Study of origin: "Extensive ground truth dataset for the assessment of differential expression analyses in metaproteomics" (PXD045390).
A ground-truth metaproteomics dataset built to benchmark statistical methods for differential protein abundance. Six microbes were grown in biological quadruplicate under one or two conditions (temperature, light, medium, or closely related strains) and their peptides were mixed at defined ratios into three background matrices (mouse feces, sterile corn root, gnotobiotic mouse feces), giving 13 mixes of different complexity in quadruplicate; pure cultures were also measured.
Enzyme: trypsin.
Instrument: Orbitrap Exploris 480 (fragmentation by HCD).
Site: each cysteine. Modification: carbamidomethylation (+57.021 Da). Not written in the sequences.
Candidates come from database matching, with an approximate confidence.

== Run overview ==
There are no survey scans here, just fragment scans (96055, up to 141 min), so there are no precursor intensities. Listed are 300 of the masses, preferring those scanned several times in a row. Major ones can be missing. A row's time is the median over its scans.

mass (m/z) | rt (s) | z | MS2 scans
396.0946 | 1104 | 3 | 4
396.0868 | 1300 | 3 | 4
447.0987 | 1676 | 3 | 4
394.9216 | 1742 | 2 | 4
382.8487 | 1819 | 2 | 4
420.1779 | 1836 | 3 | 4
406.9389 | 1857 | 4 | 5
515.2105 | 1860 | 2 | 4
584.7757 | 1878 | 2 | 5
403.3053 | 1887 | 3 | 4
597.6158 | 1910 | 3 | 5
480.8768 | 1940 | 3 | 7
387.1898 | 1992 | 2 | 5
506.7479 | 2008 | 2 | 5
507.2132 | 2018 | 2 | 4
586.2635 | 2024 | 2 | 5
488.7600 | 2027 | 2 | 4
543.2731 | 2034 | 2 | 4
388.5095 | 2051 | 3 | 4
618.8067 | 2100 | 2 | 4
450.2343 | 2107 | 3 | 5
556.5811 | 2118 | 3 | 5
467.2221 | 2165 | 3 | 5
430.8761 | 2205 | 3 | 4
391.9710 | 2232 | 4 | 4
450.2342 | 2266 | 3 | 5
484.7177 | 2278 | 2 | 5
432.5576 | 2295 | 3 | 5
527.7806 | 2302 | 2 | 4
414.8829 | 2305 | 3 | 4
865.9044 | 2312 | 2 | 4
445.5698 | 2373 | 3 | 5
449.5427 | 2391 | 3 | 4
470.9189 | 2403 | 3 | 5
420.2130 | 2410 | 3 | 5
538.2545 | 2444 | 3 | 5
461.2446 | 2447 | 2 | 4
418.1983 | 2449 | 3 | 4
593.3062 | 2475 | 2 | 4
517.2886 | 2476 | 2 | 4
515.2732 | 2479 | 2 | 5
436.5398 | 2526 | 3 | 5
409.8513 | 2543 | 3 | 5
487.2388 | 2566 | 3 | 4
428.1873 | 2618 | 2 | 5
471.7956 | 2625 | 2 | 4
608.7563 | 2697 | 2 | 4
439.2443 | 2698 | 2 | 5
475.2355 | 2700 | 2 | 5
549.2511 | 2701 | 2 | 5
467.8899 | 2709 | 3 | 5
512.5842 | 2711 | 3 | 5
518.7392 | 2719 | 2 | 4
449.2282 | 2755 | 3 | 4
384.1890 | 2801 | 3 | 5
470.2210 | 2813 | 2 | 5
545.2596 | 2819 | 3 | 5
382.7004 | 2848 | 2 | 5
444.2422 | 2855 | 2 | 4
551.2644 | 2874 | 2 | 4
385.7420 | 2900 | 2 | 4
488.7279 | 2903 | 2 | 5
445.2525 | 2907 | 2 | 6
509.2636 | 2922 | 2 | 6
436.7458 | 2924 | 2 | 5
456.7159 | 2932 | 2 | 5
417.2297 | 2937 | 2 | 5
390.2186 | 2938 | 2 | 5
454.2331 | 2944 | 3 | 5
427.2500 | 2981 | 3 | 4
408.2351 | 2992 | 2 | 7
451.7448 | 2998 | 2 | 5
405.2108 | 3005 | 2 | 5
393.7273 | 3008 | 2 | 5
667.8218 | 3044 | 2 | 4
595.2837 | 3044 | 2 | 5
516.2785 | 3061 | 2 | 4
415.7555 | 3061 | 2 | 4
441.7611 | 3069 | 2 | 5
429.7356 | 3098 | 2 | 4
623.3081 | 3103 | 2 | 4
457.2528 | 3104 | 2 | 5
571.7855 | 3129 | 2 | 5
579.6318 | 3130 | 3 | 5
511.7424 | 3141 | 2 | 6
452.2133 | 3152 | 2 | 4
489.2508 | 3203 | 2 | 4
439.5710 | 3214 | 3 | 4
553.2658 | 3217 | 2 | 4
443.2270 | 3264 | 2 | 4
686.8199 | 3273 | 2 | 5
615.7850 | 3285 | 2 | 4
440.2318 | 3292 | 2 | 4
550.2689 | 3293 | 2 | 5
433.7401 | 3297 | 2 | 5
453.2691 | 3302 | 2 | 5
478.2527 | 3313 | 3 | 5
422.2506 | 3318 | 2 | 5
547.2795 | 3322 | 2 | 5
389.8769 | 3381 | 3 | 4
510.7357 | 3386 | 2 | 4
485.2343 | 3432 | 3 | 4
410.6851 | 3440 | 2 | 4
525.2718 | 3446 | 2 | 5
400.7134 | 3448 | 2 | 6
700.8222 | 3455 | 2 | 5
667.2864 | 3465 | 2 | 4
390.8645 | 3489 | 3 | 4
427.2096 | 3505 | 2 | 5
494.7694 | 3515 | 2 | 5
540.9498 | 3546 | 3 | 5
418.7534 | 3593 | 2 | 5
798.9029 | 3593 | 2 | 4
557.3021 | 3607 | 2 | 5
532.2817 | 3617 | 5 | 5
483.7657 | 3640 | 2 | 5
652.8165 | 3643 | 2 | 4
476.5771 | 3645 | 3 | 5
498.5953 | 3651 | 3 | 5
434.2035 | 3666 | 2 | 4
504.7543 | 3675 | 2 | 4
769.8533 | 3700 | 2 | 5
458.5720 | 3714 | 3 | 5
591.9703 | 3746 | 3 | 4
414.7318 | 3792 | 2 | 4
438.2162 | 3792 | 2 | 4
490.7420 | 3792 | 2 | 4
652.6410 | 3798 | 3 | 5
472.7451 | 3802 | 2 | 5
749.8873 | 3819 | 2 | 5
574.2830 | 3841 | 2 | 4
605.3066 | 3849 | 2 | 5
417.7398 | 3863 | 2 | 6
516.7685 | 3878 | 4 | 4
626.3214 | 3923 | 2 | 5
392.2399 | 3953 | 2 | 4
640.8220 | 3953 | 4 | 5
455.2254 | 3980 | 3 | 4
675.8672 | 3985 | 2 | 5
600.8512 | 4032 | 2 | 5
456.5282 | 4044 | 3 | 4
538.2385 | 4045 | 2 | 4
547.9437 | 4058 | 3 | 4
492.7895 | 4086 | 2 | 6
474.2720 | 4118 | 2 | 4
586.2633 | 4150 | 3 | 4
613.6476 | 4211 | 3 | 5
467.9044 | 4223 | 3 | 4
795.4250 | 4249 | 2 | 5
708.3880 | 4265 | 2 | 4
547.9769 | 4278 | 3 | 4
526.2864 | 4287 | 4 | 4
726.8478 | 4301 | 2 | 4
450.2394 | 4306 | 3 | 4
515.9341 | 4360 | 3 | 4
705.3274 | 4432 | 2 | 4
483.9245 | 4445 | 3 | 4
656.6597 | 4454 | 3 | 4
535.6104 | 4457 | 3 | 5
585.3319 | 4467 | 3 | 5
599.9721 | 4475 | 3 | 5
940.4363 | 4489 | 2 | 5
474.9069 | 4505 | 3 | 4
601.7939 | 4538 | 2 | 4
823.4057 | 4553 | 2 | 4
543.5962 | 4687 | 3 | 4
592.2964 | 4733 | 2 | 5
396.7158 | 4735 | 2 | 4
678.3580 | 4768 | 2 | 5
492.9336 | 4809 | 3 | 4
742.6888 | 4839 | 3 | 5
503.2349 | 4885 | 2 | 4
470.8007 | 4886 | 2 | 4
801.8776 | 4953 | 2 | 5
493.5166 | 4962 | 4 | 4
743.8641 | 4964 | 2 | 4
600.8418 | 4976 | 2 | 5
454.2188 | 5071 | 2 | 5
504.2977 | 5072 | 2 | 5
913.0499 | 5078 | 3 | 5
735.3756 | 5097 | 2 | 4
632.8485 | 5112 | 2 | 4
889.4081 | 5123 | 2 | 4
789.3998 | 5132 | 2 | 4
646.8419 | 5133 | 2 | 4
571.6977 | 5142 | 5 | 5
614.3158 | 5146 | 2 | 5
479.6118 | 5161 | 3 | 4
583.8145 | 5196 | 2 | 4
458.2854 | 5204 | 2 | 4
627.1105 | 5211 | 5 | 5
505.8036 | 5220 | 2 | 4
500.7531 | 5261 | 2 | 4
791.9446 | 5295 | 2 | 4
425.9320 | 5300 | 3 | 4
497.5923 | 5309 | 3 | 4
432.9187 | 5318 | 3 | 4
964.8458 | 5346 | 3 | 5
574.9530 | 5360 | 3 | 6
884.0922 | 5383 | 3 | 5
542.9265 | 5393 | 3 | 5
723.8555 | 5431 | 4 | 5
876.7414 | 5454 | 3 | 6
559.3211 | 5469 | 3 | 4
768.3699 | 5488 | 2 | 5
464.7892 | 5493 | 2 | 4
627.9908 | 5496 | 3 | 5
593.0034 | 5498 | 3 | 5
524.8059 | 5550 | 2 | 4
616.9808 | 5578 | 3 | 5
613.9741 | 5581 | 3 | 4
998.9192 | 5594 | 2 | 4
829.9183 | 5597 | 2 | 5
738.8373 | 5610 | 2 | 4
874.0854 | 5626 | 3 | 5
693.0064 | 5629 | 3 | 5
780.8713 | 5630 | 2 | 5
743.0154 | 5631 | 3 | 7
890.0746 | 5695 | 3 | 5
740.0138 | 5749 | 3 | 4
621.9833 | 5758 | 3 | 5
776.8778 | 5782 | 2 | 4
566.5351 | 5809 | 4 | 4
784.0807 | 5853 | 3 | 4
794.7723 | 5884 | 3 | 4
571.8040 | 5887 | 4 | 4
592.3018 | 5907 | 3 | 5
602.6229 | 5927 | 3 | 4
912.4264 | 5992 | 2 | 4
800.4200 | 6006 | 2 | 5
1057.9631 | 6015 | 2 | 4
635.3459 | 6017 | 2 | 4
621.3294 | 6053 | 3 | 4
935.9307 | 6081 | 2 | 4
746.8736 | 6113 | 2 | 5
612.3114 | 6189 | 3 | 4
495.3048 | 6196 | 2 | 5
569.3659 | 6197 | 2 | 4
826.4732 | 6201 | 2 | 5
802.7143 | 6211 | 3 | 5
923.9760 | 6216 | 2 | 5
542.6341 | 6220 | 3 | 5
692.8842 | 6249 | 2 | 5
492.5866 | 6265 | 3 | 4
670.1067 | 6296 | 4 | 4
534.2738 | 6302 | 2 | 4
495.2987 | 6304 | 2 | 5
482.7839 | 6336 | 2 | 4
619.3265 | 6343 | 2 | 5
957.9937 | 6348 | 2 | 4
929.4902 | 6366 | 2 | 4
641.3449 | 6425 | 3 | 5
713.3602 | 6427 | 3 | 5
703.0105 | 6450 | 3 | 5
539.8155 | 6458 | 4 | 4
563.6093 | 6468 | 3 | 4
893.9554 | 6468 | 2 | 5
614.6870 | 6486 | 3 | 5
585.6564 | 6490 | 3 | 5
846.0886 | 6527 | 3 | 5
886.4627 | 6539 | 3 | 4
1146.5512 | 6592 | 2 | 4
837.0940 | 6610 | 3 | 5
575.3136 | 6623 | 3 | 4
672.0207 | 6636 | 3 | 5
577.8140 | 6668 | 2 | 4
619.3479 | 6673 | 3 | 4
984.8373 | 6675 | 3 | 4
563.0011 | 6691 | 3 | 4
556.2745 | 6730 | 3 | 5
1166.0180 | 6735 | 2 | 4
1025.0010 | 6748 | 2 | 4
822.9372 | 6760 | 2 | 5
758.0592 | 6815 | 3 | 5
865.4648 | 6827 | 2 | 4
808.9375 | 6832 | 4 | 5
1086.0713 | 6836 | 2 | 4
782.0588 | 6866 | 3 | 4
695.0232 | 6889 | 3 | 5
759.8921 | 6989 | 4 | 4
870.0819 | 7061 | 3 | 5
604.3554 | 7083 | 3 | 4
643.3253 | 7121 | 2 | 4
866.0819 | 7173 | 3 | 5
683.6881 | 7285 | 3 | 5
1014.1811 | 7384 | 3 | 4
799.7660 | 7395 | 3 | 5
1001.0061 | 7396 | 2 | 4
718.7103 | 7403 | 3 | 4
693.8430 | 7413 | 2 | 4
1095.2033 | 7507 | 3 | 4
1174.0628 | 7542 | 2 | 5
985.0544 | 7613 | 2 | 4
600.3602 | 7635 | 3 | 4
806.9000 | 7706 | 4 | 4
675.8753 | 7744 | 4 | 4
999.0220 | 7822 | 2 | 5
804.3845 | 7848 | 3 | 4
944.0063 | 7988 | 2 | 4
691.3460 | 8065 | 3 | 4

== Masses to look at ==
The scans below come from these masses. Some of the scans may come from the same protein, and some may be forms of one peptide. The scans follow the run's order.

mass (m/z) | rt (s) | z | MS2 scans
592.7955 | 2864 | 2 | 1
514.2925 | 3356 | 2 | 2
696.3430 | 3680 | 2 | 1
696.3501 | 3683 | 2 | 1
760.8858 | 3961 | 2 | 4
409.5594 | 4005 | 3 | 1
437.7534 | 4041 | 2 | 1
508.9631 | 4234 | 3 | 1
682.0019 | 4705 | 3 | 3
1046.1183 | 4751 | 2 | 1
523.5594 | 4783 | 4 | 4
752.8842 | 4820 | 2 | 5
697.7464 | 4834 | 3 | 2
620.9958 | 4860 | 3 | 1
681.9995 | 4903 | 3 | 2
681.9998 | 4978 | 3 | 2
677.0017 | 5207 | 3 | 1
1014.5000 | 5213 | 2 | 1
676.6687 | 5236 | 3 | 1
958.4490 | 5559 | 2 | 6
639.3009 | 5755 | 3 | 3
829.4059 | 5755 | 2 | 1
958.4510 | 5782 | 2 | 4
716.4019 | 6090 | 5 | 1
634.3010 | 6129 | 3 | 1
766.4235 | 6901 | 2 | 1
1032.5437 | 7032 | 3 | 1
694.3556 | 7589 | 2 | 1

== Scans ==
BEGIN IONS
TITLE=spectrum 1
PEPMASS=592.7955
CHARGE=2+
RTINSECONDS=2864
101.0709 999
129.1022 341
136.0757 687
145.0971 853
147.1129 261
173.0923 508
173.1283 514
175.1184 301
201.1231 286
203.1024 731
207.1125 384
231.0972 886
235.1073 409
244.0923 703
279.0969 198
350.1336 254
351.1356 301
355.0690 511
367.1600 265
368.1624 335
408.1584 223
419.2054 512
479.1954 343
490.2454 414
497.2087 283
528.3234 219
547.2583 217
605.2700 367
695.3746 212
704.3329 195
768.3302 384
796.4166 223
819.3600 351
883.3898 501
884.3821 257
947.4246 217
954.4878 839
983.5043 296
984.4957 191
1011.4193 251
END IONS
Peptide: TEASTSFTNVK, very likely, 90%
Source protein: L-xylulose kinase (pRL120198, Q1M4R1, Rhizobium johnstonii)
Peaks accounted for:
147.1129,y1
695.3746,y6
796.4166,y7
954.4878,y9
231.0972,b2
129.1022,y1-H2O
203.1024,a2

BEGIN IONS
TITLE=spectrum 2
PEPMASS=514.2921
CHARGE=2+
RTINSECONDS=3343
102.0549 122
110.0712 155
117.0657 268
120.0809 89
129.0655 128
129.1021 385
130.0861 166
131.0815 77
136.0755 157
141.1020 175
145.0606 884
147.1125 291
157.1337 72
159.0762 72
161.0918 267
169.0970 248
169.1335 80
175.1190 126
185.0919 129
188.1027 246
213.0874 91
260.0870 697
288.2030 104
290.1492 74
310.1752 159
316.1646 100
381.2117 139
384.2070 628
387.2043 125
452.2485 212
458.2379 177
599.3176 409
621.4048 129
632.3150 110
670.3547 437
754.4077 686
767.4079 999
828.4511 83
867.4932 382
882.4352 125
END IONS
Peptide: KPTVAAADLAA, toss-up, 60%
Source protein: Large ribosomal subunit protein uL5 (rplE, Q1MIC9, Rhizobium johnstonii), if the peptide is right
Peaks accounted for:
161.0918,y2
754.4077,b8
867.4932,b9
310.1752,b3-NH3

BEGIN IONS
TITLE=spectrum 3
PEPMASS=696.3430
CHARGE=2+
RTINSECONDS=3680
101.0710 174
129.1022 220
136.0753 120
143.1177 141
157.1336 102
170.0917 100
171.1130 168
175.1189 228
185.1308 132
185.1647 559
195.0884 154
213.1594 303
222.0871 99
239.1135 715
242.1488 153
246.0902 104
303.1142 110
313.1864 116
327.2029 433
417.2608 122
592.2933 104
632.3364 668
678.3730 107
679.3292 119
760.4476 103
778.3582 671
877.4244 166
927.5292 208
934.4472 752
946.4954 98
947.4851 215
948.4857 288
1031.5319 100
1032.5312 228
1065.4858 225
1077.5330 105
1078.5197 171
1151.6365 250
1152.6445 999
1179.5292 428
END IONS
Peptide: VINMGVGEATADSK, very likely, 90%
Source protein: Large ribosomal subunit protein uL5 (rplE, Q1MIC9, Rhizobium johnstonii)
Peaks accounted for:
592.2933,y6
778.3582,y8
877.4244,y9
934.4472,y10
1065.4858,y11
1179.5292,y12
213.1594,b2
327.2029,b3
129.1022,y1-H2O
185.1647,a2
303.1142,internal-NMG

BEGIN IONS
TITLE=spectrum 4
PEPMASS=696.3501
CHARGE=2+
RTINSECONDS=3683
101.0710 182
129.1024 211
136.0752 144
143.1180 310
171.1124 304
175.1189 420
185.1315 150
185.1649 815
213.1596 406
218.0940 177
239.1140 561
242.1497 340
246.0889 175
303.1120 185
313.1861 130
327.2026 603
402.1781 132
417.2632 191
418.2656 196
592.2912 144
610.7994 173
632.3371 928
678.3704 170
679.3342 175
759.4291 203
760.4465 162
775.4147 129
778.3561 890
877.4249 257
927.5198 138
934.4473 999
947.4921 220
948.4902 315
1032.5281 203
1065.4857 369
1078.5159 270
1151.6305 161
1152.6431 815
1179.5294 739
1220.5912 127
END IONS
The same precursor as scan 3 and at about the same time. Shared peaks include that scan's b2, b3, y6, y8, y9, y10, y11 and y12.
Peptide: VINMGVGEATADSK, very likely, 90%
Source protein: Large ribosomal subunit protein uL5 (rplE, Q1MIC9, Rhizobium johnstonii)
Peaks accounted for:
592.2912,y6
778.3561,y8
877.4249,y9
934.4473,y10
1065.4857,y11
1179.5294,y12
213.1596,b2
327.2026,b3
129.1024,y1-H2O
185.1649,a2
303.1120,internal-NMG
402.1781,internal-NMGV

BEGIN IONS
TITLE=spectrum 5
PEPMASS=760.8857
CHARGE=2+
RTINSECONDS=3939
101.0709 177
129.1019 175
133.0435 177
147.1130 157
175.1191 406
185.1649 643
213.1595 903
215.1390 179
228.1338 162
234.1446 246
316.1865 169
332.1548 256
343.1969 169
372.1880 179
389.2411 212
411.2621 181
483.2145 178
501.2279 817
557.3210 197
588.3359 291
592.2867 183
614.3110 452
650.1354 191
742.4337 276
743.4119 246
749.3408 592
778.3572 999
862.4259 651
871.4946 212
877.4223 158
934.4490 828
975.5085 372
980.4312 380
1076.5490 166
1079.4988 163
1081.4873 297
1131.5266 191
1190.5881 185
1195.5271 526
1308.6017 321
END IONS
Relative to scan 4, the neutral mass is about 129.07 Da heavier. The peaks in common include scan 4's y6, y8, y9 and y10. Shifted by that mass: that scan's y12 to 1308.6017 (y13 here).
Peptide: IVINM(ox)GVGEATADSK, near certain, 99%
Source protein: Large ribosomal subunit protein uL5 (rplE, Q1MIC9, Rhizobium johnstonii)
Peaks accounted for:
147.1130,y1
234.1446,y2
592.2867,y6
778.3572,y8
877.4223,y9
934.4490,y10
1081.4873,y11
1195.5271,y12
1308.6017,y13
213.1595,b2
743.4119,b7
129.1019,y1-H2O
1131.5266,y12-CH4SO
185.1649,a2
228.1338,internal-IN

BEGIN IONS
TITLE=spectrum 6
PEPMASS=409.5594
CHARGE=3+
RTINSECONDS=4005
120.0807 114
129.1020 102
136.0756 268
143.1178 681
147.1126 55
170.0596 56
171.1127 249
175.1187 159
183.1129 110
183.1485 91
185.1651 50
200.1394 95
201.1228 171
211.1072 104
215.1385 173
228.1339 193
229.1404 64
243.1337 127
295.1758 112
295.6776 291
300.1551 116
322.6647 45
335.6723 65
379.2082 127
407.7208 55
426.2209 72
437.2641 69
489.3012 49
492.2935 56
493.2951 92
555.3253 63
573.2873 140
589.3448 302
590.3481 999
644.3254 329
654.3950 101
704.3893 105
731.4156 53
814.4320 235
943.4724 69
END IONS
Peptide: AVLEGIAFNHR, near certain, 99%
Source protein: L-xylulose kinase (pRL120198, Q1M4R1, Rhizobium johnstonii)
Peaks accounted for:
175.1187,y1
426.2209,y3
573.2873,y4
644.3254,y5
322.6647,y5^2
379.2082,y6^2
814.4320,y7
407.7208,y7^2
943.4724,y8
171.1127,b2
143.1178,a2
300.1551,internal-LEG
120.0807,immonium F

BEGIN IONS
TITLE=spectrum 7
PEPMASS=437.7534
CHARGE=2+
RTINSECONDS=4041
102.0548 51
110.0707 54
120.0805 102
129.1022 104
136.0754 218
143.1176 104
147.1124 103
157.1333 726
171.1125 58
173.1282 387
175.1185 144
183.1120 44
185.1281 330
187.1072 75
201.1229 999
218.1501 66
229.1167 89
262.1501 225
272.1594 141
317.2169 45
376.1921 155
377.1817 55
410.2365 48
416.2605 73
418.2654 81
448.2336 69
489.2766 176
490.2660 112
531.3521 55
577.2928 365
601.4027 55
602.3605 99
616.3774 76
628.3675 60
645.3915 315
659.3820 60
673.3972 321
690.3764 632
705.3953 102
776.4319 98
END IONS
Peptide: AILSLDSR, near certain, 99%
Source protein: L-xylulose kinase (pRL120198, Q1M4R1, Rhizobium johnstonii)
Peaks accounted for:
175.1185,y1
262.1501,y2
490.2660,y4
577.2928,y5
690.3764,y6
185.1281,b2
157.1333,a2
Another precursor seems to contribute: SIALLGSGR, charge 2, m/z 437.26; its peaks: b2 201.1229, b3 272.1594, y4 376.1921, y5 489.2766, y6 602.3605, y7 673.3972

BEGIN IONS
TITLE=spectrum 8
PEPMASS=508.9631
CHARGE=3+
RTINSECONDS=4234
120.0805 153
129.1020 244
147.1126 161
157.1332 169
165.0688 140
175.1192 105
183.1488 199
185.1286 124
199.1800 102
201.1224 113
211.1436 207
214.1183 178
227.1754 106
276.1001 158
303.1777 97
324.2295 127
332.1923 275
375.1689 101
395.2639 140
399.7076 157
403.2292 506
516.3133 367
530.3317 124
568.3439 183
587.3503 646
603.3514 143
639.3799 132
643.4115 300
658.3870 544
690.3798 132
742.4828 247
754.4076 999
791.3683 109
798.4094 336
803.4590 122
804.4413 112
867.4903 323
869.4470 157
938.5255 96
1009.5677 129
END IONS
Peptide: KPTVAAADLAAIAGQK, near certain, 99%
Source protein: Large ribosomal subunit protein uL5 (rplE, Q1MIC9, Rhizobium johnstonii)
Peaks accounted for:
147.1126,y1
332.1923,y3
403.2292,y4
516.3133,y5
587.3503,y6
658.3870,y7
568.3439,b6
639.3799,b7
754.4076,b8
867.4903,b9
938.5255,b10
1009.5677,b11
129.1020,y1-H2O
690.3798,y15-NH3^2
157.1332,internal-LA-CO
185.1286,internal-LA
201.1224,internal-TV
214.1183,internal-AAA

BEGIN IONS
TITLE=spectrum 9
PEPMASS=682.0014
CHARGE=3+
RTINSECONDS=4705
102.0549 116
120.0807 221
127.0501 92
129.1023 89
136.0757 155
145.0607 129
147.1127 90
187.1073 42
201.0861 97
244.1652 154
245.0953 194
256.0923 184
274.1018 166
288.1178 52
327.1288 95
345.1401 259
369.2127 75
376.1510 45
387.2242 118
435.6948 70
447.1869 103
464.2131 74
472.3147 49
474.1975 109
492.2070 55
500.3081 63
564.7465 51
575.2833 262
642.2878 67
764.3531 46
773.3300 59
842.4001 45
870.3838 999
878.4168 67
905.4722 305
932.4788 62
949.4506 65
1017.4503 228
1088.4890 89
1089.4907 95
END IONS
Peptide: KALQEQFSYANEMM(ox)IPK, toss-up, 45%; or KALQEQFSYANEM(ox)MIPK, toss-up, 45%
The fragments leave the site open.
Source protein: Large ribosomal subunit protein uL5 (rplE, Q1MIC9, Rhizobium johnstonii)
Fragments explained for the leading candidate:
147.1127,y1
244.1652,y2
764.3531,y6
878.4168,y7
949.4506,y8
932.4788,b8
129.1023,y1-H2O
575.2833,b10-NH3^2
102.0549,immonium E
120.0807,immonium F
136.0757,immonium Y
Another precursor seems to contribute: GSEAFPMCSTFK, charge 2, m/z 681.30; its peaks: b2 145.0607, b3 274.1018, b4 345.1401, b5 492.2070, y5 642.2878, y6 773.3300, y7 870.3838, y8 1017.4503, y9 1088.4890

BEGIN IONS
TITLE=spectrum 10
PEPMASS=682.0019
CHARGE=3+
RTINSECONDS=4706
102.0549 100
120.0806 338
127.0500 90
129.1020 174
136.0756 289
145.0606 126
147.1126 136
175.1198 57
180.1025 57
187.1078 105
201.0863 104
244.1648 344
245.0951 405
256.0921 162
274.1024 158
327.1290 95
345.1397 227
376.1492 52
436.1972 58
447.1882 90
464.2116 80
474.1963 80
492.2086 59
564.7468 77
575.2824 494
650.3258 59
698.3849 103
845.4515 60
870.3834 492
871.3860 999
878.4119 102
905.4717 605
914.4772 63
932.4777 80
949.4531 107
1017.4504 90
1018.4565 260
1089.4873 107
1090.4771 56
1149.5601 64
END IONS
Peptide: KALQEQFSYANEMM(ox)IPK, toss-up, 45%; or KALQEQFSYANEM(ox)MIPK, toss-up, 45%
The fragments leave the site open.
Source protein: Large ribosomal subunit protein uL5 (rplE, Q1MIC9, Rhizobium johnstonii)
Fragments explained for the leading candidate:
147.1126,y1
244.1648,y2
878.4119,y7
949.4531,y8
698.3849,b6
845.4515,b7
932.4777,b8
129.1020,y1-H2O
914.4772,b8-H2O
1149.5601,b10-NH3
575.2824,b10-NH3^2
102.0549,immonium E
120.0806,immonium F
136.0756,immonium Y
Another precursor seems to contribute: GSEAFPMCSTFK, charge 2, m/z 681.30; its peaks: b2 145.0606, b3 274.1024, b4 345.1397, b5 492.2086, y7 870.3834, y8 1017.4504

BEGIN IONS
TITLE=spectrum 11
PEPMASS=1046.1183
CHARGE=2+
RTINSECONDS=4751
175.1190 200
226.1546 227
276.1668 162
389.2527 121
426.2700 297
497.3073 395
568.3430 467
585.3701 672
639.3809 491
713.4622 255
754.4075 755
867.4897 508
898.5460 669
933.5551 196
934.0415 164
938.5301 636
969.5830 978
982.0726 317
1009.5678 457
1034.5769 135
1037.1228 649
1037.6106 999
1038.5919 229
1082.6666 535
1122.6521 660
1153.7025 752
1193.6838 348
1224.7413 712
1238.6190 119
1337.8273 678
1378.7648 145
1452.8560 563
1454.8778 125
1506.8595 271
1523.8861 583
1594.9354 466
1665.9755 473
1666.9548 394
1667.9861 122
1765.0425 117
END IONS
Relative to scan 8, the neutral mass is about 566.35 Da heavier. Shared peaks include that scan's b6, b7, b8, b9, b10 and b11. Moved by the same mass: that scan's y1 to 713.4622 (y6 here), y3 to 898.5460 (y8 here), y4 to 969.5830 (y9 here), y5 to 1082.6666 (y10 here), y6 to 1153.7025 (y11 here).
Peptide: KPTVAAADLAAIAGQKPVITR, near certain, 99%
Source protein: Large ribosomal subunit protein uL5 (rplE, Q1MIC9, Rhizobium johnstonii)
Peaks accounted for:
175.1190,y1
276.1668,y2
389.2527,y3
585.3701,y5
713.4622,y6
898.5460,y8
969.5830,y9
1082.6666,y10
1153.7025,y11
1224.7413,y12
1337.8273,y13
1452.8560,y14
1523.8861,y15
1594.9354,y16
1665.9755,y17
1765.0425,y18
982.0726,y20^2
226.1546,b2
426.2700,b4
497.3073,b5
568.3430,b6
639.3809,b7
754.4075,b8
867.4897,b9
938.5301,b10
1009.5678,b11
1122.6521,b12
1193.6838,b13
1378.7648,b15
1506.8595,b16
1037.1228,prec-H2O^2
1037.6106,prec-NH3^2

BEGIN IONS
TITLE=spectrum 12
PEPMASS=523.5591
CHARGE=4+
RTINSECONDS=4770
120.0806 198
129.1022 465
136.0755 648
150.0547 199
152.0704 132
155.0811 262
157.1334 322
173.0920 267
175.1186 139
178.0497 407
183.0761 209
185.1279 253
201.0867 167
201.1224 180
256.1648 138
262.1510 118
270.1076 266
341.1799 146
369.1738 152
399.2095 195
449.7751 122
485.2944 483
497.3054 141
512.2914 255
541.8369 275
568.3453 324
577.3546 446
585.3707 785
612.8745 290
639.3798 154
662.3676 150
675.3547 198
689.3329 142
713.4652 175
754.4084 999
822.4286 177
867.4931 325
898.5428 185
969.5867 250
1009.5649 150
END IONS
Same neutral mass as scan 11, in a different charge state and at about the same time. The peaks in common include that scan's b8, b9, b11, y1, y5, y6, y8 and y9.
Peptide: KPTVAAADLAAIAGQKPVITR, very likely, 90%
Source protein: Large ribosomal subunit protein uL5 (rplE, Q1MIC9, Rhizobium johnstonii)
Peaks accounted for:
175.1186,y1
585.3707,y5
713.4652,y6
898.5428,y8
449.7751,y8^2
969.5867,y9
485.2944,y9^2
541.8369,y10^2
577.3546,y11^2
612.8745,y12^2
497.3054,b5
568.3453,b6
639.3798,b7
754.4084,b8
867.4931,b9
1009.5649,b11
157.1334,internal-LA-CO
185.1279,internal-LA
201.1224,internal-TV
256.1648,internal-LAA

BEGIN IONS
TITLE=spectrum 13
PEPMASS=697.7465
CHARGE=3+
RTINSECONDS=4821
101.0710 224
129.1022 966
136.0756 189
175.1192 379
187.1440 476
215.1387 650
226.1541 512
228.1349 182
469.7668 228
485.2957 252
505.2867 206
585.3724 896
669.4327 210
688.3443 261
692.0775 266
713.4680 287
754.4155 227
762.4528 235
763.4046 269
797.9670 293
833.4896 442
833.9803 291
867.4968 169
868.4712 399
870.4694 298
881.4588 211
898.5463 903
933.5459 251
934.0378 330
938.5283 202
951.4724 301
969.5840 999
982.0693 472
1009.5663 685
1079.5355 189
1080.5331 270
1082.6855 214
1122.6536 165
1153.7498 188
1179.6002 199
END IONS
The same neutral mass as scan 11, in a different charge state. Shared peaks include scan 11's b11, b12, y1, y5, y6, y8, y9 and y20^2.
Peptide: KPTVAAADLAAIAGQKPVITR, near certain, 99%
Source protein: Large ribosomal subunit protein uL5 (rplE, Q1MIC9, Rhizobium johnstonii)
Peaks accounted for:
175.1192,y1
585.3724,y5
713.4680,y6
898.5463,y8
969.5840,y9
485.2957,y9^2
762.4528,y15^2
797.9670,y16^2
833.4896,y17^2
933.5459,y19^2
982.0693,y20^2
226.1541,b2
754.4155,b8
867.4968,b9
938.5283,b10
469.7668,b10^2
1009.5663,b11
505.2867,b11^2
1122.6536,b12
692.0775,prec-NH3^3
187.1440,internal-IT-CO
215.1387,internal-IT
101.0710,immonium Q

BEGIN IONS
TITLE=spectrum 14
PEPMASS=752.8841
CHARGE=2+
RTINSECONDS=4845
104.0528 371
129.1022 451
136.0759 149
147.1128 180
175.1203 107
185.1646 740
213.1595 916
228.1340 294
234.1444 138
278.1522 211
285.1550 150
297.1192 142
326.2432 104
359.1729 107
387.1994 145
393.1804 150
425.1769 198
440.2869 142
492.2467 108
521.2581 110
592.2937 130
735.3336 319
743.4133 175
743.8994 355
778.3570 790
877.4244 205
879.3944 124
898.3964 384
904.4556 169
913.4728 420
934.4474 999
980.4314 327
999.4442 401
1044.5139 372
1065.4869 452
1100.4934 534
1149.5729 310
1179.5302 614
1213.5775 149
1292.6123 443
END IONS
Compared with scan 5, this peptide measures about 16.00 Da lighter. The peaks in common include scan 5's b2, y1, y2, y6, y8, y9 and y10. Moved by the same mass: that scan's y11 to 1065.4869, y12 to 1179.5302, y13 to 1292.6123.
Peptide: IVINMGVGEATADSK, near certain, 99%
Source protein: Large ribosomal subunit protein uL5 (rplE, Q1MIC9, Rhizobium johnstonii)
Peaks accounted for:
147.1128,y1
234.1444,y2
521.2581,y5
592.2937,y6
778.3570,y8
877.4244,y9
934.4474,y10
1065.4869,y11
1179.5302,y12
1292.6123,y13
213.1595,b2
326.2432,b3
440.2869,b4
913.4728,b9
129.1022,y1-H2O
185.1646,a2
228.1340,internal-IN
359.1729,internal-INM
104.0528,immonium M
Another precursor seems to contribute: LKDAQNTAAMLTTYNEVDMK, charge 3, m/z 753.03; its peaks: y2 278.1522, y3 393.1804, y4 492.2467, y6 735.3336, y7 898.3964, y8 999.4442, b10 1044.5139, y9 1100.4934, y10 1213.5775

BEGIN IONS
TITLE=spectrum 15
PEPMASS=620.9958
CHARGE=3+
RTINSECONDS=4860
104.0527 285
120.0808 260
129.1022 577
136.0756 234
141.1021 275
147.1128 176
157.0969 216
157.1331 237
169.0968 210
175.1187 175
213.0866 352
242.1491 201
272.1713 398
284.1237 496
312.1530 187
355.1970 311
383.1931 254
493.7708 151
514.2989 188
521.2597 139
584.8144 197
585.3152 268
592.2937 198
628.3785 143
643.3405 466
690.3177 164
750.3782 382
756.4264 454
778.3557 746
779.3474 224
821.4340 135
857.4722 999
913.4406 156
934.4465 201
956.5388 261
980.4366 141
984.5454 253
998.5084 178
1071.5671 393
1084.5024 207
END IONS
Compared with scan 14, the neutral mass is about 356.21 Da heavier. Recurring here: scan 14's y1, y5, y6, y8 and y10.
Peptide: LDKIVINMGVGEATADSK, very likely, 90%
Source protein: Large ribosomal subunit protein uL5 (rplE, Q1MIC9, Rhizobium johnstonii)
Peaks accounted for:
147.1128,y1
521.2597,y5
592.2937,y6
778.3557,y8
934.4465,y10
984.5454,b9
129.1022,y1-H2O
104.0527,immonium M
Another precursor seems to contribute: APDVTIEIEPR, charge 2, m/z 620.33; its peaks: b2 169.0968, y1 175.1187, y2 272.1713, b3 284.1237, b4 383.1931, y4 514.2989, y5 643.3405, y6 756.4264, y7 857.4722, y8 956.5388, y9 1071.5671

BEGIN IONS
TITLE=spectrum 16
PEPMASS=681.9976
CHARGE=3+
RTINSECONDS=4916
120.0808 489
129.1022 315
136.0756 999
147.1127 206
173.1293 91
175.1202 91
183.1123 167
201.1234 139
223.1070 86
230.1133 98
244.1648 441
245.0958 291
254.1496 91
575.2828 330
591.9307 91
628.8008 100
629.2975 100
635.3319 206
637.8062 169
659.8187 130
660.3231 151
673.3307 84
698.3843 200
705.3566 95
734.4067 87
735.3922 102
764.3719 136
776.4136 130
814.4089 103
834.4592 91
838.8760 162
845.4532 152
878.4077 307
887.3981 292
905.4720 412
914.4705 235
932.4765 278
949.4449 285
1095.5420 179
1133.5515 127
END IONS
Peptide: KALQEQFSYANEMM(ox)IPK, toss-up, 60%; or KALQEQFSYANEM(ox)MIPK, long shot, 35%
The fragments leave the site open.
Source protein: Large ribosomal subunit protein uL5 (rplE, Q1MIC9, Rhizobium johnstonii)
Fragments explained for the leading candidate:
147.1127,y1
244.1648,y2
635.3319,y5
764.3719,y6
878.4077,y7
949.4449,y8
698.3843,b6
845.4532,b7
932.4765,b8
1095.5420,b9
129.1022,y1-H2O
814.4089,y7-CH4SO
183.1123,b2-NH3
914.4705,b8-H2O
575.2828,b10-NH3^2
120.0808,immonium F
136.0756,immonium Y

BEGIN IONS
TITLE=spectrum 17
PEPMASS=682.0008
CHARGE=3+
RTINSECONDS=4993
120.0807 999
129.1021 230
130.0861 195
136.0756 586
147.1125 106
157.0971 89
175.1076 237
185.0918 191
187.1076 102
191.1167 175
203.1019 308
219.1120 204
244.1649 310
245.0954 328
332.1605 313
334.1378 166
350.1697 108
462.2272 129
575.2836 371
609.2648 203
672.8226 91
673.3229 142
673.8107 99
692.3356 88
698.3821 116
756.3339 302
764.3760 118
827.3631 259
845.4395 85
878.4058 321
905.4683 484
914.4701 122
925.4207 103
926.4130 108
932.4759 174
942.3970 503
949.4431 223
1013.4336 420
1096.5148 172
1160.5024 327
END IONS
Peptide: KALQEQFSYANEMM(ox)IPK, toss-up, 55%; or KALQEQFSYANEM(ox)MIPK, toss-up, 45%
The fragments leave the site open.
Source protein: Large ribosomal subunit protein uL5 (rplE, Q1MIC9, Rhizobium johnstonii)
Fragments explained for the leading candidate:
147.1125,y1
244.1649,y2
764.3760,y6
878.4058,y7
949.4431,y8
673.8107,y11^2
698.3821,b6
845.4395,b7
932.4759,b8
129.1021,y1-H2O
130.0861,y1-NH3
914.4701,b8-H2O
575.2836,b10-NH3^2
120.0807,immonium F
136.0756,immonium Y
Another precursor seems to contribute: TTFADAFM(ox)TADR, charge 2, m/z 681.80; its peaks: b2 203.1019, b3 350.1697, y4 462.2272, y5 609.2648, y6 756.3339, y8 942.3970, y9 1013.4336, y10 1160.5024

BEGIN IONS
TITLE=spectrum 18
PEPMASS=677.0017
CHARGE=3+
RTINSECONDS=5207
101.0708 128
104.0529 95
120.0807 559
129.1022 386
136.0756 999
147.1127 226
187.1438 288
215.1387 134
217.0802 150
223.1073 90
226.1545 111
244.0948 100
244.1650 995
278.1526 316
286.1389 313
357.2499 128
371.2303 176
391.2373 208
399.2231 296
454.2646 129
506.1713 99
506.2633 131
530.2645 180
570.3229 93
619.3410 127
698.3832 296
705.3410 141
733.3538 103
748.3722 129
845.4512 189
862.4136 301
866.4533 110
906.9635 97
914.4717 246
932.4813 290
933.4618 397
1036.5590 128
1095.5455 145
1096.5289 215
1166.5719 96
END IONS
Peptide: KALQEQFSYANEMMIPK as its M+1 isotope, near certain, 99%
Source protein: Large ribosomal subunit protein uL5 (rplE, Q1MIC9, Rhizobium johnstonii)
Peaks accounted for:
147.1127,y1
244.1650,y2
357.2499,y3
748.3722,y6
862.4136,y7
933.4618,y8
1096.5289,y9
570.3229,b5
698.3832,b6
845.4512,b7
932.4813,b8
1095.5455,b9
1166.5719,b10
705.3410,b12^2
129.1022,y1-H2O
226.1545,y2-H2O
914.4717,b8-H2O
244.0948,internal-NE
506.1713,internal-NEMM
101.0708,immonium Q
104.0529,immonium M
120.0807,immonium F
136.0756,immonium Y

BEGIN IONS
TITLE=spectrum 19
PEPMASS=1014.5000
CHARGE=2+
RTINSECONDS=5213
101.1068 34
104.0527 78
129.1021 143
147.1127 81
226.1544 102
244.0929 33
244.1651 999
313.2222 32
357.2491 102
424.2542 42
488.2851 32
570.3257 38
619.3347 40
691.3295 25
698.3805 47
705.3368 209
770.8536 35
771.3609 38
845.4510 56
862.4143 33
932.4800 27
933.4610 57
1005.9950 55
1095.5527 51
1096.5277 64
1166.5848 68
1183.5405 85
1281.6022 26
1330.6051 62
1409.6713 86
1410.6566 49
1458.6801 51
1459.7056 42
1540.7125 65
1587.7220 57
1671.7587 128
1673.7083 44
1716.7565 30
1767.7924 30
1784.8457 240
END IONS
Peptide: KALQEQFSYANEMMIPK, near certain, 99%
Source protein: Large ribosomal subunit protein uL5 (rplE, Q1MIC9, Rhizobium johnstonii)
Peaks accounted for:
147.1127,y1
244.1651,y2
357.2491,y3
488.2851,y4
619.3347,y5
862.4143,y7
933.4610,y8
1096.5277,y9
1183.5405,y10
1330.6051,y11
1458.6801,y12
1587.7220,y13
313.2222,b3
570.3257,b5
698.3805,b6
845.4510,b7
932.4800,b8
1095.5527,b9
1166.5848,b10
1409.6713,b12
705.3368,b12^2
1540.7125,b13
770.8536,b13^2
1671.7587,b14
1784.8457,b15
129.1021,y1-H2O
226.1544,y2-H2O
424.2542,b4-NH3
1767.7924,b15-NH3
101.1068,a1
1005.9950,prec-NH3^2
244.0929,internal-NE
104.0527,immonium M
771.3609,b13^2+i

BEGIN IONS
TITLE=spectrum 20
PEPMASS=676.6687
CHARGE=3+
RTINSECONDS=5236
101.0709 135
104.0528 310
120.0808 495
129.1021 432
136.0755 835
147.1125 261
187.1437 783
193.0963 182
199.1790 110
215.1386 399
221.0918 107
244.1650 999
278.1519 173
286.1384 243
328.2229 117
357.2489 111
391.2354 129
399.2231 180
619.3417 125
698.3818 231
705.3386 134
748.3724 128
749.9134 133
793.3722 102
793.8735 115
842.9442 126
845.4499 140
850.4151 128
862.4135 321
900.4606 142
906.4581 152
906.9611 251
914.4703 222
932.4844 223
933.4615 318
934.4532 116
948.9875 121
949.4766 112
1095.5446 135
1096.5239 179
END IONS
Same neutral mass as scan 19, at another charge and at about the same time. Recurring here: that scan's b8, b9, b12^2, y1, y2, y3, y7 and y9.
Peptide: KALQEQFSYANEMMIPK, near certain, 99%
Source protein: Large ribosomal subunit protein uL5 (rplE, Q1MIC9, Rhizobium johnstonii)
Peaks accounted for:
147.1125,y1
244.1650,y2
357.2489,y3
748.3724,y6
862.4135,y7
1096.5239,y9
698.3818,b6
845.4499,b7
932.4844,b8
1095.5446,b9
705.3386,b12^2
129.1021,y1-H2O
914.4703,b8-H2O
101.0709,immonium Q
104.0528,immonium M
120.0808,immonium F
136.0755,immonium Y

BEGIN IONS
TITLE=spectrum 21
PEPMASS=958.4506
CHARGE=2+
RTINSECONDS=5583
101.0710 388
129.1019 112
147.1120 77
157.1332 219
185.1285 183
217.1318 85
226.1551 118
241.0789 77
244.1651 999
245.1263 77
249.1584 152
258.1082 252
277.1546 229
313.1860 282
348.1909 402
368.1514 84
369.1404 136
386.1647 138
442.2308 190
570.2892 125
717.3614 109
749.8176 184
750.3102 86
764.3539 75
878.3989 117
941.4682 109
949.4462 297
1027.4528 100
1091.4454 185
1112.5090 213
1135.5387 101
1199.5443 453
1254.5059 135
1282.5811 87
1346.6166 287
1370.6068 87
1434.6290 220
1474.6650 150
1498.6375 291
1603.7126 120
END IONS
Peptide: ALQEQFSYANEM(ox)MIPK, toss-up, 60%; or ALQEQFSYANEMM(ox)IPK, long shot, 35%
The fragments leave the site open.
Source protein: Large ribosomal subunit protein uL5 (rplE, Q1MIC9, Rhizobium johnstonii)
Fragments explained for the leading candidate:
147.1120,y1
244.1651,y2
878.3989,y7
949.4462,y8
1112.5090,y9
1199.5443,y10
1346.6166,y11
1474.6650,y12
1603.7126,y13
185.1285,b2
313.1860,b3
442.2308,b4
570.2892,b5
717.3614,b6
129.1019,y1-H2O
226.1551,y2-H2O
1135.5387,y10-CH4SO
157.1332,a2
258.1082,internal-QE
386.1647,internal-QEQ
101.0710,immonium Q

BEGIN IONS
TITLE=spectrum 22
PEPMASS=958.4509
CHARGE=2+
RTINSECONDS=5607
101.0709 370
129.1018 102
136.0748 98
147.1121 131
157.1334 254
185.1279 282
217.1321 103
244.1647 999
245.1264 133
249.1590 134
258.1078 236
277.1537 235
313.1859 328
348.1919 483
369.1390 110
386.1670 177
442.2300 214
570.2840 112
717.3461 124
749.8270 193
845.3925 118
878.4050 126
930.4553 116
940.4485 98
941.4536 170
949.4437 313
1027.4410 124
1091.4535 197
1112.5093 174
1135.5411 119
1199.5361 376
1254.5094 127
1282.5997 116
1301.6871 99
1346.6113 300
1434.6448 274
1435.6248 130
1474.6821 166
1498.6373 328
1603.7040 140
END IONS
Compared with scan 19, the neutral mass is about 112.10 Da lighter. Recurring here: scan 19's y1 and y2. Shifted by that mass: scan 19's y12 to 1346.6113 (y11 here).
Peptide: ALQEQFSYANEM(ox)MIPK, toss-up, 55%; or ALQEQFSYANEMM(ox)IPK, toss-up, 45%
The fragments leave the site open.
Source protein: Large ribosomal subunit protein uL5 (rplE, Q1MIC9, Rhizobium johnstonii)
Fragments explained for the leading candidate:
147.1121,y1
244.1647,y2
878.4050,y7
949.4437,y8
1112.5093,y9
1199.5361,y10
1346.6113,y11
1474.6821,y12
1603.7040,y13
185.1279,b2
313.1859,b3
442.2300,b4
570.2840,b5
717.3461,b6
129.1018,y1-H2O
1135.5411,y10-CH4SO
1282.5997,y11-CH4SO
157.1334,a2
258.1078,internal-QE
386.1670,internal-QEQ
101.0709,immonium Q
136.0748,immonium Y

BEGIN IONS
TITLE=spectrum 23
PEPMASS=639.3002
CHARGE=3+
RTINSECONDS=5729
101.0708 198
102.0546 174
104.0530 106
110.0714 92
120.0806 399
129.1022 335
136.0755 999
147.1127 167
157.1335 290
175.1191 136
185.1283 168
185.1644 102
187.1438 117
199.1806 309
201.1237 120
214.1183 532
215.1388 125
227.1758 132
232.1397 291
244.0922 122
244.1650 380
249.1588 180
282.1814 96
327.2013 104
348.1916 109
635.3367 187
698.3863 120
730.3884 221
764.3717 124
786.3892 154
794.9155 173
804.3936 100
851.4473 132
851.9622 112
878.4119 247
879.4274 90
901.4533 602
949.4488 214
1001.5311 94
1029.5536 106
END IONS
Peptide: ALQEQFSYANEMM(ox)IPK, toss-up, 60%; or ALQEQFSYANEM(ox)MIPK, toss-up, 40%
The fragments leave the site open.
Source protein: Large ribosomal subunit protein uL5 (rplE, Q1MIC9, Rhizobium johnstonii)
Fragments explained for the leading candidate:
147.1127,y1
244.1650,y2
635.3367,y5
764.3717,y6
878.4119,y7
949.4488,y8
185.1283,b2
804.3936,b7
129.1022,y1-H2O
786.3892,b7-H2O
157.1335,a2
244.0922,internal-NE
101.0708,immonium Q
102.0546,immonium E
104.0530,immonium M
120.0806,immonium F
136.0755,immonium Y

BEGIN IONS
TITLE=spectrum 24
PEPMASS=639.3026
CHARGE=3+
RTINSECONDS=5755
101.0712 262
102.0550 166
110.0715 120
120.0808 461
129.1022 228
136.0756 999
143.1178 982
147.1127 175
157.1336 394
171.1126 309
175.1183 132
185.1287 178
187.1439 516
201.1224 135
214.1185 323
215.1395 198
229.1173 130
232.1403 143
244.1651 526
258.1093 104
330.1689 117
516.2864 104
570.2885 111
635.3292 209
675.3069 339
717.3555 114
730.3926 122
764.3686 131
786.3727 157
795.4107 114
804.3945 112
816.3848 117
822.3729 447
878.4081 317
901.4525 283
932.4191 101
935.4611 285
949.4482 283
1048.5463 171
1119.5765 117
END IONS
Peptide: ALQEQFSYANEMM(ox)IPK, toss-up, 60%; or ALQEQFSYANEM(ox)MIPK, toss-up, 40%
The fragments leave the site open.
Source protein: Large ribosomal subunit protein uL5 (rplE, Q1MIC9, Rhizobium johnstonii)
Fragments explained for the leading candidate:
147.1127,y1
244.1651,y2
635.3292,y5
764.3686,y6
878.4081,y7
949.4482,y8
185.1287,b2
570.2885,b5
717.3555,b6
804.3945,b7
129.1022,y1-H2O
932.4191,y8-NH3
786.3727,b7-H2O
157.1336,a2
258.1093,internal-QE
101.0712,immonium Q
102.0550,immonium E
120.0808,immonium F
136.0756,immonium Y
Another precursor seems to contribute: GLTIDLSEGKGEPHALLFGEDQAR, charge 4, m/z 639.08; its peaks: b2 171.1126, y1 175.1183, y6 675.3069, y7 822.3729, y8 935.4611, y9 1048.5463, y10 1119.5765

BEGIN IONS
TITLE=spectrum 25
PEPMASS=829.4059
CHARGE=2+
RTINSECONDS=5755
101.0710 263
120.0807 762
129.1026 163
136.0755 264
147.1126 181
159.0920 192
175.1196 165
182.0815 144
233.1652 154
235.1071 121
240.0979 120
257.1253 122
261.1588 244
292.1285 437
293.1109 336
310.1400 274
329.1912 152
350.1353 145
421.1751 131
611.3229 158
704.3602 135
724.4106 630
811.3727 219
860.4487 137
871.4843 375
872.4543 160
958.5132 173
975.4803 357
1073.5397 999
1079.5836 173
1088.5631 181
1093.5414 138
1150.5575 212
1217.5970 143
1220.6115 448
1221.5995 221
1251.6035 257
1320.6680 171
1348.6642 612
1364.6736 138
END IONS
Peptide: TARPNAIFSDFQQY, near certain, 99%
Source protein: Uncharacterized protein (A4A59_005810, A0ACD5F8B2, Rhizobium leguminosarum)
Peaks accounted for:
182.0815,y1
310.1400,y2
329.1912,b3
611.3229,b6
724.4106,b7
871.4843,b8
958.5132,b9
1073.5397,b10
1220.6115,b11
1348.6642,b12
292.1285,y2-H2O
293.1109,y2-NH3
421.1751,y3-NH3
1320.6680,a12
233.1652,internal-IF-CO
235.1071,internal-FS
257.1253,internal-QQ
261.1588,internal-IF
350.1353,internal-FSD
101.0710,immonium Q
120.0807,immonium F
136.0755,immonium Y

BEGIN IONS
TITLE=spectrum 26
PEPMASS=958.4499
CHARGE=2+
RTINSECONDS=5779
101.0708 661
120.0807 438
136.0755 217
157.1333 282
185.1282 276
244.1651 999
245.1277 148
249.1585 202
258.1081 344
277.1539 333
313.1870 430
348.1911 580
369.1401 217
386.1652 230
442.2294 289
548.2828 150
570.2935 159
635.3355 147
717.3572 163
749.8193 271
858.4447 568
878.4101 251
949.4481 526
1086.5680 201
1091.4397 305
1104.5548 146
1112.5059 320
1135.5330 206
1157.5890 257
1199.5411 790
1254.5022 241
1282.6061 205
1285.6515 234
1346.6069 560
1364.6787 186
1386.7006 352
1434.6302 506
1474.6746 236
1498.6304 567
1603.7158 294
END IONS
Peptide: ALQEQFSYANEMM(ox)IPK, toss-up, 55%; or ALQEQFSYANEM(ox)MIPK, toss-up, 40%
The fragments leave the site open.
Source protein: Large ribosomal subunit protein uL5 (rplE, Q1MIC9, Rhizobium johnstonii)
Fragments explained for the leading candidate:
244.1651,y2
878.4101,y7
949.4481,y8
1112.5059,y9
1199.5411,y10
1346.6069,y11
1474.6746,y12
1603.7158,y13
185.1282,b2
313.1870,b3
442.2294,b4
570.2935,b5
717.3572,b6
1282.6061,y11-CH4SO
157.1333,a2
258.1081,internal-QE
386.1652,internal-QEQ
101.0708,immonium Q
120.0807,immonium F
136.0755,immonium Y

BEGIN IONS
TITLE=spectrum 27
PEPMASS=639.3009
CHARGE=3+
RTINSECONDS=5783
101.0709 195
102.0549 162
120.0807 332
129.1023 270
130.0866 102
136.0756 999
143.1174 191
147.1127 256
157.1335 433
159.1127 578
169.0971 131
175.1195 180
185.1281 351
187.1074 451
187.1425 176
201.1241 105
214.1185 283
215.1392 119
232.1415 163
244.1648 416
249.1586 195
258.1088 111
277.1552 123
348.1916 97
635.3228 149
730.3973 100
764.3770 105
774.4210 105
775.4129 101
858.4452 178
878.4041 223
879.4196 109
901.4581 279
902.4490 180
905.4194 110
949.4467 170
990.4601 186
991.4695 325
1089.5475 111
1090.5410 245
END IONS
Peptide: ALQEQFSYANEMM(ox)IPK, toss-up, 55%; or ALQEQFSYANEM(ox)MIPK, long shot, 30%
The fragments leave the site open.
Source protein: Large ribosomal subunit protein uL5 (rplE, Q1MIC9, Rhizobium johnstonii)
Fragments explained for the leading candidate:
147.1127,y1
244.1648,y2
635.3228,y5
878.4041,y7
949.4467,y8
185.1281,b2
129.1023,y1-H2O
130.0866,y1-NH3
157.1335,a2
101.0709,immonium Q
102.0549,immonium E
120.0807,immonium F
136.0756,immonium Y

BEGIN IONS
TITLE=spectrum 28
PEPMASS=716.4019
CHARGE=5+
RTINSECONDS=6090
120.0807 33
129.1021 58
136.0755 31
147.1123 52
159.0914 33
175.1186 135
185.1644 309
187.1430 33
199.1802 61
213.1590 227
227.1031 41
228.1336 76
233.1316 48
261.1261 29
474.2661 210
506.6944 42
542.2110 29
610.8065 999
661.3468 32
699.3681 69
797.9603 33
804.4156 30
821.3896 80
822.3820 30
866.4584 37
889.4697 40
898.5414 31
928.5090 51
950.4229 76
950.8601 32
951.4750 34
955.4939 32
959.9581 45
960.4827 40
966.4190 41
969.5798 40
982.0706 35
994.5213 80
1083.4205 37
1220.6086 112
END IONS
Peptide: IVINMGVGEATADSKKPTVAAADLAAIAGQKPVITR as its M+1 isotope, toss-up, 55%
Source protein: Large ribosomal subunit protein uL5 (rplE, Q1MIC9, Rhizobium johnstonii), if the peptide is right
Peaks accounted for:
175.1186,y1
898.5414,y8
969.5798,y9
797.9603,y16^2
982.0706,y20^2
950.8601,y29^3
213.1590,b2
955.4939,b30^3
185.1644,a2

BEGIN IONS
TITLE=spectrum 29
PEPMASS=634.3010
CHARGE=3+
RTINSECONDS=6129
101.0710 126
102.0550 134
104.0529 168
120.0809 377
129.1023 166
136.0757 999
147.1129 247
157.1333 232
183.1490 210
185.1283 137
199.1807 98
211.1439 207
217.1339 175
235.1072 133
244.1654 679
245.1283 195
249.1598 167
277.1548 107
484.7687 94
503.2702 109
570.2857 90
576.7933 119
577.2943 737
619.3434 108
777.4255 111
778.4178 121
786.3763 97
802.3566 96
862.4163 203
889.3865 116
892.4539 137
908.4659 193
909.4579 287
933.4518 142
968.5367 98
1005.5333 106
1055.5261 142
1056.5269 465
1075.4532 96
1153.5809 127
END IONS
Peptide: ALQEQFSYANEMMIPK as its M+1 isotope, very likely, 90%
Source protein: Large ribosomal subunit protein uL5 (rplE, Q1MIC9, Rhizobium johnstonii)
Peaks accounted for:
147.1129,y1
244.1654,y2
862.4163,y7
933.4518,y8
185.1283,b2
570.2857,b5
129.1023,y1-H2O
786.3763,b7-H2O
157.1333,a2
183.1490,internal-IP-CO
211.1439,internal-IP
235.1072,internal-FS
101.0710,immonium Q
102.0550,immonium E
104.0529,immonium M
120.0809,immonium F
136.0757,immonium Y

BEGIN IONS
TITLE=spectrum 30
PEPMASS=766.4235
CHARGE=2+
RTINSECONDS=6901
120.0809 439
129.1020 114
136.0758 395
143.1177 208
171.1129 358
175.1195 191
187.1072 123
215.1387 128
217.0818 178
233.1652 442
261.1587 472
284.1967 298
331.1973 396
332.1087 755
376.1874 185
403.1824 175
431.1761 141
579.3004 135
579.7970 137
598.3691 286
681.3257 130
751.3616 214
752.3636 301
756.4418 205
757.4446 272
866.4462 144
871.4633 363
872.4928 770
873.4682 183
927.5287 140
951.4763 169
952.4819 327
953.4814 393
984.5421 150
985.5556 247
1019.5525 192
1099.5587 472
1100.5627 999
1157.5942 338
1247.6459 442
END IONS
Peptide: AVIFDIDGTPLAAAR as its M+2 isotope, near certain, 99%
Source protein: L-xylulose kinase (pRL120198, Q1M4R1, Rhizobium johnstonii)
Peaks accounted for:
175.1195,y1
598.3691,y6
756.4418,y8
871.4633,y9
984.5421,y10
1099.5587,y11
171.1129,b2
284.1967,b3
143.1177,a2
376.1874,internal-IFD
120.0809,immonium F
757.4446,y8+i
1100.5627,y11+i

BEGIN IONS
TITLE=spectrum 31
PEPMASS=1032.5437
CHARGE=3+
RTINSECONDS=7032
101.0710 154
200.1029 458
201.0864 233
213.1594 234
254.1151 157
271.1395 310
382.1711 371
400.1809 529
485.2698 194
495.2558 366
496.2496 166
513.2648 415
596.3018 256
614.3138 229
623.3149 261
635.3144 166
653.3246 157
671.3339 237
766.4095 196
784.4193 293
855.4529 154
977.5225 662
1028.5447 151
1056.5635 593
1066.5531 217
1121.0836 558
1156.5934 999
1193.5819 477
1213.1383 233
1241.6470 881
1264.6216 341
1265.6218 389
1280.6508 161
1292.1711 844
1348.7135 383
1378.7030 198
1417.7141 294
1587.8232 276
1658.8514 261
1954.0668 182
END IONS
Peptide: EAAQLTGLAEGTPVVAGLHDVTASALGAGGYAK, near certain, 99%
Source protein: L-xylulose kinase (pRL120198, Q1M4R1, Rhizobium johnstonii)
Peaks accounted for:
495.2558,y5
623.3149,y7
1066.5531,y12
1280.6508,y14
1417.7141,y15
1587.8232,y17
1658.8514,y18
977.5225,y21^2
1056.5635,y23^2
1121.0836,y24^2
1156.5934,y25^2
1213.1383,y26^2
1241.6470,y27^2
1292.1711,y28^2
1348.7135,y29^2
201.0864,b2
400.1809,b4
513.2648,b5
614.3138,b6
671.3339,b7
784.4193,b8
855.4529,b9
254.1151,b3-H2O
382.1711,b4-H2O
596.3018,b6-H2O
653.3246,b7-H2O
766.4095,b8-H2O
485.2698,a5
200.1029,internal-AQ
271.1395,internal-AAQ
101.0710,immonium Q

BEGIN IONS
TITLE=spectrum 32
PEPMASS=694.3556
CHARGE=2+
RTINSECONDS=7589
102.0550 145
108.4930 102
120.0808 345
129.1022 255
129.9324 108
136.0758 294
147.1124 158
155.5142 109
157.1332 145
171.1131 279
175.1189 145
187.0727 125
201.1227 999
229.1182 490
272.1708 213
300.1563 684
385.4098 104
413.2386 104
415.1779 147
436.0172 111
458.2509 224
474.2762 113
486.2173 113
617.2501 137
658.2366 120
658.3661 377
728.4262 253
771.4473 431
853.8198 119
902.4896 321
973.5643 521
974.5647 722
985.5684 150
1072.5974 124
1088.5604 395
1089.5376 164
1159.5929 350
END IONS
Peptide: DIADAMISLWPR, near certain, 99%
Source protein: L-xylulose kinase (pRL120198, Q1M4R1, Rhizobium johnstonii)
Peaks accounted for:
175.1189,y1
272.1708,y2
458.2509,y3
658.3661,y5
771.4473,y6
902.4896,y7
1088.5604,y9
1159.5929,y10
229.1182,b2
300.1563,b3
415.1779,b4
486.2173,b5
201.1227,a2
187.0727,internal-AD

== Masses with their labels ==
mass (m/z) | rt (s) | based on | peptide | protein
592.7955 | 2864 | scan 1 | TEASTSFTNVK | L-xylulose kinase (Q1M4R1)
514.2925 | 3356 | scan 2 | KPTVAAADLAA (uncertain) | rplE, if the peptide is right
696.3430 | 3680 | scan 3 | VINMGVGEATADSK | rplE
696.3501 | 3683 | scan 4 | VINMGVGEATADSK | rplE
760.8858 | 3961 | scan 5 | IVINM(ox)GVGEATADSK | rplE
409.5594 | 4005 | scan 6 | AVLEGIAFNHR | L-xylulose kinase (Q1M4R1)
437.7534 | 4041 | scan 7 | AILSLDSR | L-xylulose kinase (Q1M4R1)
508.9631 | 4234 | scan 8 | KPTVAAADLAAIAGQK | rplE
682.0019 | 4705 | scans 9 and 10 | KALQEQFSYANEMM(ox)IPK (site uncertain) | rplE
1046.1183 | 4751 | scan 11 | KPTVAAADLAAIAGQKPVITR | rplE
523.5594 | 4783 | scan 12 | KPTVAAADLAAIAGQKPVITR | rplE
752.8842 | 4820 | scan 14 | IVINMGVGEATADSK | rplE
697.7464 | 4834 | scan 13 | KPTVAAADLAAIAGQKPVITR | rplE
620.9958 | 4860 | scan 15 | LDKIVINMGVGEATADSK | rplE
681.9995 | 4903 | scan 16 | KALQEQFSYANEMM(ox)IPK (site uncertain) | rplE
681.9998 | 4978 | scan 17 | KALQEQFSYANEMM(ox)IPK (site uncertain) | rplE
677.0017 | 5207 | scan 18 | KALQEQFSYANEMMIPK as its M+1 isotope | rplE
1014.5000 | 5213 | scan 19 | KALQEQFSYANEMMIPK | rplE
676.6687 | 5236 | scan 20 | KALQEQFSYANEMMIPK | rplE
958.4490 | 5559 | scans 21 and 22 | ALQEQFSYANEM(ox)MIPK (site uncertain) | rplE
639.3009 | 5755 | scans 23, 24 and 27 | ALQEQFSYANEMM(ox)IPK (site uncertain) | rplE
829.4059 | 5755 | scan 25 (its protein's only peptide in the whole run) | TARPNAIFSDFQQY | Uncharacterized protein (A0ACD5F8B2) (rests on one peptide)
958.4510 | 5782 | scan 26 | ALQEQFSYANEMM(ox)IPK (site uncertain) | rplE
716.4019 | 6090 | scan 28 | IVINMGVGEATADSKKPTVAAADLAAIAGQKPVITR as its M+1 isotope (uncertain) | rplE, if the peptide is right
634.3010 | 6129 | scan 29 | ALQEQFSYANEMMIPK as its M+1 isotope | rplE
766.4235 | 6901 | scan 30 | AVIFDIDGTPLAAAR as its M+2 isotope | L-xylulose kinase (Q1M4R1)
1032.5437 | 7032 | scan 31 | EAAQLTGLAEGTPVVAGLHDVTASALGAGGYAK | L-xylulose kinase (Q1M4R1)
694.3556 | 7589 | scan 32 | DIADAMISLWPR | L-xylulose kinase (Q1M4R1)

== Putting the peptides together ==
- Scans 1, 6, 7, 30, 31 and 32: 6 peptides of L-xylulose kinase (pRL120198, Q1M4R1, Rhizobium johnstonii). These scans cover residues 16-30, 97-104, 175-185, 222-254, 378-388 and 487-498 of its 509 residues.
- Scans 3, 4, 5, 8, 9, 10, 11, 12, 13, 14, 15, 16, 17, 18, 19, 20, 21, 22, 23, 24, 26, 27 and 29: 7 peptides of Large ribosomal subunit protein uL5 (rplE, Q1MIC9, Rhizobium johnstonii). These scans cover residues 20-75 of its 185 residues. Scans 2 and 28 may belong here too.